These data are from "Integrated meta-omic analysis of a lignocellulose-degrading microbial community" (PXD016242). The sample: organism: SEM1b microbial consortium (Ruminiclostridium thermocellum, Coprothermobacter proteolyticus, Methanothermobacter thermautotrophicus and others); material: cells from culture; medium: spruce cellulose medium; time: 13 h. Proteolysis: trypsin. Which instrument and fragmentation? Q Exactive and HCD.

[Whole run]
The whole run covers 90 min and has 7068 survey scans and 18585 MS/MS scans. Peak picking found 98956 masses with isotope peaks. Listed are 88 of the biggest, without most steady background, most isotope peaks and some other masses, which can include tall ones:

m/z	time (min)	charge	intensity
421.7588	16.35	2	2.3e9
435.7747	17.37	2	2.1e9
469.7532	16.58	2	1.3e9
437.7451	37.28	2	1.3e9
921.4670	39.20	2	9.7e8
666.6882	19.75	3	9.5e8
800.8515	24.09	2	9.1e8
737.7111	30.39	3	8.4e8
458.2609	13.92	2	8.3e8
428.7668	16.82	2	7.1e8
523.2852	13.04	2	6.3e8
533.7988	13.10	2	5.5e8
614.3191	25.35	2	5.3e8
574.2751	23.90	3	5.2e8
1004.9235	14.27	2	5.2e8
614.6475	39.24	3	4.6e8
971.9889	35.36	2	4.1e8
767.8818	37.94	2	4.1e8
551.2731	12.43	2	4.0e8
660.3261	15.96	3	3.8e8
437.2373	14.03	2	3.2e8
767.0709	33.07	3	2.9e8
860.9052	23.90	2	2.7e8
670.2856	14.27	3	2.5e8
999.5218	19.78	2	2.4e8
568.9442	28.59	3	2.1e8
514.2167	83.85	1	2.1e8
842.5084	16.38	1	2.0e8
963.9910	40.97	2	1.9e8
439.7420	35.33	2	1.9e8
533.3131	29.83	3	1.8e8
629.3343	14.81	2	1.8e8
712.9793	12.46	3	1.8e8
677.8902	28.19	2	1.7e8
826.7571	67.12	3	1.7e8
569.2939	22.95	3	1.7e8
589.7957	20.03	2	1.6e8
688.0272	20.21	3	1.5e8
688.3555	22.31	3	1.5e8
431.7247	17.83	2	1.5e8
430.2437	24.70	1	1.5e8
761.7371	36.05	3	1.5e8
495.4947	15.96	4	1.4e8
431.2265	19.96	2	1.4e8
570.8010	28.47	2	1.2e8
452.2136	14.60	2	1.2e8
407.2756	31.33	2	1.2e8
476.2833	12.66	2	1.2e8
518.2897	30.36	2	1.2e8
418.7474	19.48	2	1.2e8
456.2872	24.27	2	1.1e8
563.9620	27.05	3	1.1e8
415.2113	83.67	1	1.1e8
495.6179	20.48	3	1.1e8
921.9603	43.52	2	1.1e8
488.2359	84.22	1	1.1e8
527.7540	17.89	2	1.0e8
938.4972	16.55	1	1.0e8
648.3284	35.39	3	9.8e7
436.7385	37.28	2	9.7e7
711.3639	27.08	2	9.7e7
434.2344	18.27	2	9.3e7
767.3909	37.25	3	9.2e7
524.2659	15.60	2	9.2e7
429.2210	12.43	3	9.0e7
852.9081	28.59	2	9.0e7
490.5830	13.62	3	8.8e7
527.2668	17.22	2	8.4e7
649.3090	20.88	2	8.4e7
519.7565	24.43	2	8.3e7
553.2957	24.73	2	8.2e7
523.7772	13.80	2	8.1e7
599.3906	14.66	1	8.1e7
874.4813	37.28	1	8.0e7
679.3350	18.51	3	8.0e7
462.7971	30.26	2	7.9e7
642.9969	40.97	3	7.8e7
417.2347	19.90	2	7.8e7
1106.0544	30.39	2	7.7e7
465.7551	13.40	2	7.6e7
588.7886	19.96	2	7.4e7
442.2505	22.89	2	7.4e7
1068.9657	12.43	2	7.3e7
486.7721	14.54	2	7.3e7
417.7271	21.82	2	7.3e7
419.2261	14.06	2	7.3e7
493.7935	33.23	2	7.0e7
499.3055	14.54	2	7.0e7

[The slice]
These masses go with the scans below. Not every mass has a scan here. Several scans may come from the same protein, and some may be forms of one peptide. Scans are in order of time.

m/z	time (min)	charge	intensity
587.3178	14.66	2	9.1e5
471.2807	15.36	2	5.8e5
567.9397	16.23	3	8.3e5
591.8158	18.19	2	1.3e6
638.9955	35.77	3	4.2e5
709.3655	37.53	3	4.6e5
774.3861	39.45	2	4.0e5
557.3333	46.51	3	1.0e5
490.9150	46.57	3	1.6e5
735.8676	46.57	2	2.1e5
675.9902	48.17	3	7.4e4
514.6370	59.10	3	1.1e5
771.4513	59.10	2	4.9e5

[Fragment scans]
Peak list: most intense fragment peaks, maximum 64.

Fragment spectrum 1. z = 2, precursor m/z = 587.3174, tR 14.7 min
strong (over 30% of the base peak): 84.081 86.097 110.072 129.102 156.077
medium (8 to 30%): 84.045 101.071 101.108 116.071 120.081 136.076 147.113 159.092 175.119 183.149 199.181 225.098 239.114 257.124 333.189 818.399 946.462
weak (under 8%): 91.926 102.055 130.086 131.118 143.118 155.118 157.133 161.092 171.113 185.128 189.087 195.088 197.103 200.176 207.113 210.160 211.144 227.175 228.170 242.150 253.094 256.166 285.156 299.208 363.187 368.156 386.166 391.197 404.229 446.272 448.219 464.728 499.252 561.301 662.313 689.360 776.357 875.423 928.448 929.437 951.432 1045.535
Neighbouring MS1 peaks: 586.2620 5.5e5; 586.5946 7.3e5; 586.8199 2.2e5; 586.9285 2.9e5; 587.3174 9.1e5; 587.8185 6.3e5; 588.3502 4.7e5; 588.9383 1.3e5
Assignment: KVAVNYLETH - 99%
Protein: HEAT repeat domain-containing protein (HA285_02850, A0A7J4MVP8, Methanothermobacter thermautotrophicus)
Fragment assignments: 84.045 immonium E-H2O; 84.081 immonium K-NH3; 86.097 immonium L/I; 101.108 a(1); 102.055 immonium E; 110.072 immonium H; 136.076 immonium Y; 156.077 y(1); 200.176 a(2); 210.160 b(2)-H2O; 211.144 b(2)-NH3; 228.170 b(2); 239.114 y(2)-H2O; 257.124 y(2); 285.156 AVN internal; 299.208 b(3); 368.156 y(3)-H2O; 386.166 y(3); 391.197 NYL internal; 448.219 AVNY internal; 464.728 y(8)-H2O^2+; 499.252 y(4); 662.313 y(5); 776.357 y(6); 875.423 y(7); 928.448 y(8)-H2O; 929.437 y(8)-NH3; 946.462 y(8); 1045.535 y(9)

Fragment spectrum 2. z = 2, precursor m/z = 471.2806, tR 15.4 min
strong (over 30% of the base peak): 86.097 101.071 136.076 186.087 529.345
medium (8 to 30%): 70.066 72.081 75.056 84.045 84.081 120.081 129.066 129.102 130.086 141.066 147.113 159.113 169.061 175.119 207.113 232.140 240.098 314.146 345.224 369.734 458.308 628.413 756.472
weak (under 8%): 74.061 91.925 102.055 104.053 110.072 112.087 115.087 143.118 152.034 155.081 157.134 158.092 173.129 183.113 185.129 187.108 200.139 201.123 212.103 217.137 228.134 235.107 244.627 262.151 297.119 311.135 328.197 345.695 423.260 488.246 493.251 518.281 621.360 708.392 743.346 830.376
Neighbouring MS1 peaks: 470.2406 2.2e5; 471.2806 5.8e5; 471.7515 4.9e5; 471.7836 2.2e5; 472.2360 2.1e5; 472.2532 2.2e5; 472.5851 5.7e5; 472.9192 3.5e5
Assignment: GQQVAIIGR - 99%
Protein: Single-stranded DNA-binding protein (Cthe_1350, A3DF53, Acetivibrio thermocellus)
Fragment assignments: 72.081 immonium V; 84.045 immonium Q-NH3; 86.097 immonium L/I; 101.071 immonium Q; 112.087 immonium R-NH3; 157.134 AI-CO internal; 158.092 a(2); 169.061 b(2)-NH3; 175.119 y(1); 185.129 AI internal; 186.087 b(2); 200.139 QV-CO internal; 228.134 QV internal; 232.140 y(2); 297.119 b(3)-NH3; 314.146 b(3); 328.197 y(3)-NH3; 345.224 y(3); 458.308 y(4); 529.345 y(5); 628.413 y(6); 756.472 y(7)

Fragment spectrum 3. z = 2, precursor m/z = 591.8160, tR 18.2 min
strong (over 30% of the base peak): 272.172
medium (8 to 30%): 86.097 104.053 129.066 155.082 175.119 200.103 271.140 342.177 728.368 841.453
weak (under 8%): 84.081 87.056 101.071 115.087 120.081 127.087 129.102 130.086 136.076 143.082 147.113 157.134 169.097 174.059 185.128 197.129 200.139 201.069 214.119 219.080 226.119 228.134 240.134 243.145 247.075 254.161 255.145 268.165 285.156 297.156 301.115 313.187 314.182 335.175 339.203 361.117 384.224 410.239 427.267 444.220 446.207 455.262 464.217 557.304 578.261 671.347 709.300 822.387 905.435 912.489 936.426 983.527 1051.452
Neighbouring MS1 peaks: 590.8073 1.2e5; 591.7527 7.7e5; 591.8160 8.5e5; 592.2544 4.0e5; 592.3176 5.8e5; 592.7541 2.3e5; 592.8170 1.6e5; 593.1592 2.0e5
Assignment: GAAAALGNIGDPR - 99%
Protein: HEAT repeat domain-containing protein (HA285_02850, A0A7J4MVP8, Methanothermobacter thermautotrophicus)
Fragment assignments: 86.097 immonium L/I; 87.056 immonium N; 101.071 a(2); 115.087 AA-CO internal; 129.066 b(2); 143.082 AA internal; 157.134 AL-CO internal; 175.119 y(1); 185.128 AL internal; 200.103 b(3); 200.139 NI-CO internal; 214.119 AAA internal; 228.134 NI internal; 243.145 a(4); 254.161 y(2)-H2O; 255.145 y(2)-NH3; 271.140 b(4); 272.172 y(2); 285.156 LGN internal; 313.187 AALG internal; 314.182 a(5); 342.177 b(5); 427.267 a(6); 444.220 y(4); 455.262 b(6); 557.304 y(5); 671.347 y(6); 728.368 y(7); 841.453 y(8); 912.489 y(9); 983.527 y(10)

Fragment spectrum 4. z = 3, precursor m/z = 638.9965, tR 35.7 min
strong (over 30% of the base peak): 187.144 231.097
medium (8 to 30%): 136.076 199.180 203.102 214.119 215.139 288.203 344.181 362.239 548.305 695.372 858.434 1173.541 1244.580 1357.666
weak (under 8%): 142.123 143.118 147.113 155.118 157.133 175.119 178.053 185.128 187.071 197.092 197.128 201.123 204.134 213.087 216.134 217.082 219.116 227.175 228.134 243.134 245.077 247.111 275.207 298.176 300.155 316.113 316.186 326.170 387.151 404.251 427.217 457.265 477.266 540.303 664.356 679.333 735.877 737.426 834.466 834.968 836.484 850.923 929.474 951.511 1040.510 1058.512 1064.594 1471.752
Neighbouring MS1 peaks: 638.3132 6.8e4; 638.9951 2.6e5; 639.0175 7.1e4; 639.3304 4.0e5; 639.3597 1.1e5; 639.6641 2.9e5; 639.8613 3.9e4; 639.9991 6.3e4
Assignment: TITEIIADEAYFADSKK - 99%
Protein: Single-stranded DNA-binding protein (Cthe_1350, A3DF53, Acetivibrio thermocellus)
Fragment assignments: 136.076 immonium Y; 147.113 y(1); 157.133 IA-CO internal; 185.128 IA internal; 187.071 AD internal; 187.144 a(2); 197.128 b(2)-H2O; 199.180 II-CO internal; 203.102 TE-CO internal; 213.087 TE-H2O internal; 215.139 b(2); 216.134 SK internal; 217.082 DE-CO internal; 227.175 II internal; 231.097 TE internal; 243.134 EI internal; 245.077 DE internal; 275.207 y(2); 298.176 b(3)-H2O; 300.155 IAD internal; 316.113 ADE internal; 316.186 b(3); 326.170 ITE-H2O internal; 344.181 ITE internal; 362.239 y(3); 387.151 ADEA internal; 427.217 b(4)-H2O; 457.265 ITEI internal; 477.266 y(4); 540.303 b(5)-H2O; 548.305 y(5); 679.333 y(12)^2+; 695.372 y(6); 735.877 y(13)^2+; 850.923 y(15)^2+; 858.434 y(7); 929.474 y(8); 1040.510 y(9)-H2O; 1058.512 y(9); 1173.541 y(10); 1244.580 y(11); 1357.666 y(12)

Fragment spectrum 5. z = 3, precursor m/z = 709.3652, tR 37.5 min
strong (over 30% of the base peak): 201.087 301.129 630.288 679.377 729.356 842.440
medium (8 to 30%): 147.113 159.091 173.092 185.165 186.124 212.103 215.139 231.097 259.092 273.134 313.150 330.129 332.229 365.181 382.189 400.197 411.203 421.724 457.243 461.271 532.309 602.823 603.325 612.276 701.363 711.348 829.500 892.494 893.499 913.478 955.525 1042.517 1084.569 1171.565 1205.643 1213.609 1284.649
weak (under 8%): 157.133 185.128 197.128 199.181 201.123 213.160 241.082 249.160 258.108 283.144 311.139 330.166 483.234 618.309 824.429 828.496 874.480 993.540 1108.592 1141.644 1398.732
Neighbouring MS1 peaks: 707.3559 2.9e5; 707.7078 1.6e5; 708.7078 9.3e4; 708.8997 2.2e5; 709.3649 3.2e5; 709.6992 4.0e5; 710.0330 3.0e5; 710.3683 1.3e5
Assignment: HYVTEVIAEELYFAEGKK - 99%
Protein: Single-stranded DNA-binding protein (Cthe_2186, A3DHF9, Acetivibrio thermocellus)
Fragment assignments: 147.113 y(1); 157.133 IA-CO internal; 173.092 AE-CO internal; 185.128 IA internal; 185.165 VI-CO internal; 186.124 GK internal; 201.087 AE internal; 201.123 VT internal; 213.160 VI internal; 231.097 TE internal; 241.082 EE-H2O internal; 258.108 AEG internal; 259.092 EE internal; 273.134 a(2); 283.144 YF-CO internal; 301.129 b(2); 311.139 YF internal; 330.129 AEE internal; 330.166 VTE internal; 332.229 y(3); 365.181 b(6)^2+; 382.189 b(3)-H2O; 400.197 b(3); 421.724 b(7)^2+; 457.243 b(8)^2+; 461.271 y(4); 483.234 b(4)-H2O; 532.309 y(5); 612.276 b(5)-H2O; 630.288 b(5); 679.377 y(6); 701.363 a(6); 711.348 b(6)-H2O; 729.356 b(6); 824.429 b(7)-H2O; 842.440 b(7); 913.478 b(8); 955.525 y(8); 1042.517 b(9); 1084.569 y(9); 1171.565 b(10); 1213.609 y(10); 1284.649 b(11)

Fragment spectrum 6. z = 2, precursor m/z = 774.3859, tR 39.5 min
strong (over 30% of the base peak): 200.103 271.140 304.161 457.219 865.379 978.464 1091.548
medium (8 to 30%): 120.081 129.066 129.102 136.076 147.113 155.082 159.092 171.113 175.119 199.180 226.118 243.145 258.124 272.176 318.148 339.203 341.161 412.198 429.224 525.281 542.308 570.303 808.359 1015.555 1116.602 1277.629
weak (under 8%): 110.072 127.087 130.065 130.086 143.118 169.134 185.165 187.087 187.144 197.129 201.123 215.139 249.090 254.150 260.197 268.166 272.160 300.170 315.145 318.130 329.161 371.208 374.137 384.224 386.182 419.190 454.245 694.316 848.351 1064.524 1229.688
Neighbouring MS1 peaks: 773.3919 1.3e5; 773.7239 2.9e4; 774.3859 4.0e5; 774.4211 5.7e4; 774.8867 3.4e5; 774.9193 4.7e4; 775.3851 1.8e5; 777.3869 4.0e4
Assignment: GAAAWIIGNFQDER - 99%
Protein: HEAT repeat domain-containing protein (HA285_02850, A0A7J4MVP8, Methanothermobacter thermautotrophicus)
Fragment assignments: 120.081 immonium F; 129.066 b(2); 143.118 IG-CO internal; 159.092 immonium W; 171.113 IG internal; 175.119 y(1); 200.103 b(3); 243.145 a(4); 258.124 AW internal; 271.140 b(4); 272.176 WI-CO internal; 300.170 WI internal; 304.161 y(2); 329.161 AAW internal; 371.208 AWI internal; 419.190 y(3); 429.224 a(5); 457.219 b(5); 542.308 a(6); 570.303 b(6); 694.316 y(5); 808.359 y(6); 848.351 y(7)-NH3; 865.379 y(7); 978.464 y(8); 1091.548 y(9); 1277.629 y(10)

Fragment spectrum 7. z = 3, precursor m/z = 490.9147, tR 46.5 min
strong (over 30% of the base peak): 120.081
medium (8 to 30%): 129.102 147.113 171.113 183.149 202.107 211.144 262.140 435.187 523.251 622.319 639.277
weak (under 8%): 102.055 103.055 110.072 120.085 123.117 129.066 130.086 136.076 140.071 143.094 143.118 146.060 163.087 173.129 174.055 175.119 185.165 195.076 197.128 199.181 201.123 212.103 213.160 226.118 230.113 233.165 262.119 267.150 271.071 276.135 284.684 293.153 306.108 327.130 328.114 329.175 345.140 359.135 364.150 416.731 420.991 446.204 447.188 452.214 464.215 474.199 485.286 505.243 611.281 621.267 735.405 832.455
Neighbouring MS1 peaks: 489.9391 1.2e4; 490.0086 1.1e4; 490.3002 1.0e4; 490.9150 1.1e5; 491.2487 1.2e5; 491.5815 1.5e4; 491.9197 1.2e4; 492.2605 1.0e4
Assignment: QTDFFPIVAW[Trp->Kynurenin]DK - 90%
Protein: Single-stranded DNA-binding protein (Cthe_2186, A3DHF9, Acetivibrio thermocellus)
Fragment assignments: 120.081 immonium F; 129.102 y(1)-H2O; 130.086 y(1)-NH3; 143.118 VA-CO internal; 147.113 y(1); 171.113 VA internal; 183.149 PI-CO internal; 185.165 IV-CO internal; 211.144 PI internal; 212.103 b(2)-H2O; 213.160 IV internal; 230.113 b(2); 262.119 AW[Trp->Kynurenin] internal; 262.140 y(2); 306.108 W[Trp->Kynurenin]D internal; 327.130 b(3)-H2O; 328.114 b(3)-NH3; 345.140 b(3); 364.150 TDF internal; 416.731 y(7)^2+; 435.187 y(3)-NH3; 452.214 y(3); 474.199 b(4)-H2O; 505.243 y(4)-H2O; 523.251 y(4); 611.281 a(5); 621.267 b(5)-H2O; 622.319 y(5); 639.277 b(5); 735.405 y(6); 832.455 y(7)

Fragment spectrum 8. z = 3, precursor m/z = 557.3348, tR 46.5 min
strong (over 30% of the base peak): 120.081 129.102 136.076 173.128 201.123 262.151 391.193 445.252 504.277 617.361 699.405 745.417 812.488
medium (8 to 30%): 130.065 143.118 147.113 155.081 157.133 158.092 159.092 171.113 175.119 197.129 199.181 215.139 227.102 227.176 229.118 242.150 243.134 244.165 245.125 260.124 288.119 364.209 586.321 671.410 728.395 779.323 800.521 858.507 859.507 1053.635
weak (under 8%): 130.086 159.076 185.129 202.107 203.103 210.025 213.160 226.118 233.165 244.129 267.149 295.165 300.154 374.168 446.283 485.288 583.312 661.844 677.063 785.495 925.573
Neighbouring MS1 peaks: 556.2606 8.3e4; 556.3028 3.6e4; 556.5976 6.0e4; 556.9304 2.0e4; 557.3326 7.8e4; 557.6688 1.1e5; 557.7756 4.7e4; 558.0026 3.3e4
Assignment: KGITGEILLQILESR - 99%
Protein: Small ribosomal subunit protein uS4 (rpsD, L7VT73, Thermoclostridium stercorarium)
Fragment assignments: 143.118 GI-CO internal; 158.092 y(1)-NH3; 159.076 TG internal; 171.113 GI internal; 175.119 y(1); 197.129 IT-H2O internal; 199.181 IL-CO internal; 215.139 IT internal; 227.176 IL internal; 242.150 LQ internal; 243.134 EI internal; 244.129 y(4)-NH3^2+; 245.125 y(2)-NH3; 262.151 y(2); 288.119 TGE internal; 300.154 GEI internal; 364.209 y(6)-H2O^2+; 374.168 y(3)-NH3; 391.193 y(3); 504.277 y(4); 586.321 b(6); 617.361 y(5); 671.410 a(7); 699.405 b(7); 728.395 y(6)-NH3; 745.417 y(6); 812.488 b(8); 858.507 y(7); 925.573 b(9); 1053.635 b(10)

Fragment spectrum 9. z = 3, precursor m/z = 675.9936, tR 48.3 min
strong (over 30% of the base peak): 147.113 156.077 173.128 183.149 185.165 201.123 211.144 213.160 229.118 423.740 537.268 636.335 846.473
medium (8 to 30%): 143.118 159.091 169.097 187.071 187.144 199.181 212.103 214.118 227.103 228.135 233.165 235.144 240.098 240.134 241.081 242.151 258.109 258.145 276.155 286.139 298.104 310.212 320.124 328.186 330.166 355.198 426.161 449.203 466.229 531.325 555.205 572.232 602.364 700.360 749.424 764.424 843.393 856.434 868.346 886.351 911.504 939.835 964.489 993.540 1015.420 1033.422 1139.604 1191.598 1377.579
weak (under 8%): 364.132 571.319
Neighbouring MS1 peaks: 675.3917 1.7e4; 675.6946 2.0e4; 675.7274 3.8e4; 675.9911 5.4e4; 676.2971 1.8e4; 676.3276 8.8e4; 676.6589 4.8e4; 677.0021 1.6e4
Assignment: QGEQEQADFFPIVAW[Trp->Kynurenin]EK - 75%; or QEGQEQADFFPIVAW[Trp->Kynurenin]EK - 10%
Protein: Single-stranded DNA-binding protein (Cthe_1350, A3DF53, Acetivibrio thermocellus), if the peptide is right
Fragment assignments for the first candidate: 147.113 y(1); 159.091 immonium W; 258.145 y(2)-H2O; 276.155 y(2); 298.104 b(3)-NH3; 310.212 PIV internal; 423.740 y(7)^2+; 426.161 b(4)-NH3; 449.203 y(3)-NH3; 466.229 y(3); 537.268 y(4); 555.205 b(5)-NH3; 572.232 b(5); 636.335 y(5); 749.424 y(6); 846.473 y(7); 868.346 b(8)-H2O; 886.351 b(8); 993.540 y(8); 1015.420 b(9)-H2O; 1033.422 b(9)

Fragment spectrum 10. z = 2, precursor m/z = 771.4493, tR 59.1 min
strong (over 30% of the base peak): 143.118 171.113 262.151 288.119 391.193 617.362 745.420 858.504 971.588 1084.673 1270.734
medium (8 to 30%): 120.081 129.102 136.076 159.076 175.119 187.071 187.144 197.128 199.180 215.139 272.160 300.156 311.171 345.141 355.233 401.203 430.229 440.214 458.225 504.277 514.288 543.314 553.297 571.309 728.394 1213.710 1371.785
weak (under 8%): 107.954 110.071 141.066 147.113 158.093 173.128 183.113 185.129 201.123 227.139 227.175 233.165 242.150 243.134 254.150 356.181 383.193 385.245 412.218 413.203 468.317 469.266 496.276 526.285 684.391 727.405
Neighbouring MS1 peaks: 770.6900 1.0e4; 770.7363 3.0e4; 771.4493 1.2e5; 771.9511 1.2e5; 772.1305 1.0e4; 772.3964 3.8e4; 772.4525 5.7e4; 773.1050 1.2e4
Compared with scan 8, this peptide measures about 128.10 Da lighter. Recurring here: that scan's y(1), y(2), y(3), y(4), y(5), y(6) and y(7). Moved by the same mass: that scan's b(6) to 458.225 (b(5) here), b(7) to 571.309 (b(6) here), b(8) to 684.391 (b(7) here).
Assignment: GITGEILLQILESR - 99%
Protein: Small ribosomal subunit protein uS4 (rpsD, L7VT73, Thermoclostridium stercorarium)
Fragment assignments: 141.066 TG-H2O internal; 143.118 a(2); 158.093 y(1)-NH3; 159.076 TG internal; 171.113 b(2); 175.119 y(1); 187.071 GE internal; 187.144 IT-CO internal; 197.128 IT-H2O internal; 199.180 IL-CO internal; 215.139 IT internal; 227.175 IL internal; 242.150 LQ internal; 243.134 EI internal; 254.150 b(3)-H2O; 262.151 y(2); 272.160 b(3); 288.119 TGE internal; 300.156 GEI internal; 311.171 b(4)-H2O; 355.233 LLQ internal; 391.193 y(3); 401.203 ITGE internal; 430.229 a(5); 440.214 b(5)-H2O; 458.225 b(5); 468.317 ILLQ internal; 504.277 y(4); 543.314 a(6); 553.297 b(6)-H2O; 571.309 b(6); 617.362 y(5); 684.391 b(7); 727.405 y(6)-H2O; 728.394 y(6)-NH3; 745.420 y(6); 858.504 y(7); 971.588 y(8); 1084.673 y(9); 1213.710 y(10); 1270.734 y(11); 1371.785 y(12)

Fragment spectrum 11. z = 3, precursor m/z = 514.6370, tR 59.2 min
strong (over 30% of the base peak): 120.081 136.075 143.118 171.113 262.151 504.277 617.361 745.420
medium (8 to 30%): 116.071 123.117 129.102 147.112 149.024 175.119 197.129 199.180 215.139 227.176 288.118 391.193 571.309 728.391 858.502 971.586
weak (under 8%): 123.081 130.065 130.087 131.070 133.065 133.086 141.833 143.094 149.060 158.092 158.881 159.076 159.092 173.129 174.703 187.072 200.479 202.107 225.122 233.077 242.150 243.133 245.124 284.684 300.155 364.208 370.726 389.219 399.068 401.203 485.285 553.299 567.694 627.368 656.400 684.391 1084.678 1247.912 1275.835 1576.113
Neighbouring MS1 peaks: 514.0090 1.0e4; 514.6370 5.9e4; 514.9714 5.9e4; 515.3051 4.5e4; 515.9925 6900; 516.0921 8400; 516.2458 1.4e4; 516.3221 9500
The same neutral mass as scan 10, at another charge and at about the same time. Shared peaks include that scan's y(2), y(3), y(4), y(5), y(6), y(7), y(8) and y(9).
Assignment: GITGEILLQILESR - 99%
Protein: Small ribosomal subunit protein uS4 (rpsD, L7VT73, Thermoclostridium stercorarium)
Fragment assignments: 143.118 a(2); 158.092 y(1)-NH3; 159.076 TG internal; 171.113 b(2); 175.119 y(1); 187.072 GE internal; 197.129 IT-H2O internal; 199.180 IL-CO internal; 215.139 IT internal; 225.122 EI-H2O internal; 227.176 IL internal; 242.150 LQ internal; 243.133 EI internal; 245.124 y(2)-NH3; 262.151 y(2); 288.118 TGE internal; 300.155 GEI internal; 364.208 y(6)-H2O^2+; 391.193 y(3); 401.203 ITGE internal; 504.277 y(4); 553.299 b(6)-H2O; 571.309 b(6); 617.361 y(5); 656.400 a(7); 684.391 b(7); 728.391 y(6)-NH3; 745.420 y(6); 858.502 y(7); 971.586 y(8); 1084.678 y(9)

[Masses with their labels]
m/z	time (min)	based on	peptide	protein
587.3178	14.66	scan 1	KVAVNYLETH	HEAT repeat domain-containing protein (A0A7J4MVP8)
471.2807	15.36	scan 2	GQQVAIIGR	Single-stranded DNA-binding protein (A3DF53)
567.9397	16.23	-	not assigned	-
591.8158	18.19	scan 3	GAAAALGNIGDPR	HEAT repeat domain-containing protein (A0A7J4MVP8)
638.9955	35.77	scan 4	TITEIIADEAYFADSKK	Single-stranded DNA-binding protein (A3DF53)
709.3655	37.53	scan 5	HYVTEVIAEELYFAEGKK	Single-stranded DNA-binding protein (A3DHF9)
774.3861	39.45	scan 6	GAAAWIIGNFQDER	HEAT repeat domain-containing protein (A0A7J4MVP8)
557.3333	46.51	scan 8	KGITGEILLQILESR	rpsD
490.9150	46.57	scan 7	QTDFFPIVAW[Trp->Kynurenin]DK	Single-stranded DNA-binding protein (A3DHF9)
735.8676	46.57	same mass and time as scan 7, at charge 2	QTDFFPIVAW[Trp->Kynurenin]DK	Single-stranded DNA-binding protein (A3DHF9)
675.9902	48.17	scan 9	QGEQEQADFFPIVAW[Trp->Kynurenin]EK (uncertain)	Single-stranded DNA-binding protein (A3DF53), if the peptide is right
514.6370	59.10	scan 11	GITGEILLQILESR	rpsD
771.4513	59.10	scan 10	GITGEILLQILESR	rpsD

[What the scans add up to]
- Scans 1, 3 and 6: 3 peptides of HEAT repeat domain-containing protein (HA285_02850, A0A7J4MVP8, Methanothermobacter thermautotrophicus). These scans cover residues 54-66, 114-127 and 176-185 of its 185 residues.
- Scans 2 and 4: 2 peptides of Single-stranded DNA-binding protein (Cthe_1350, A3DF53, Acetivibrio thermocellus). These scans cover residues 67-75 and 90-106 of its 134 residues. Scan 9 may belong here too.
- Scans 5 and 7: 2 peptides of Single-stranded DNA-binding protein (Cthe_2186, A3DHF9, Acetivibrio thermocellus). These scans cover residues 45-56 and 90-107 of its 138 residues.
- Scans 8, 10 and 11: 2 peptides of Small ribosomal subunit protein uS4 (rpsD, L7VT73, Thermoclostridium stercorarium). These scans cover residues 85-99 of its 208 residues.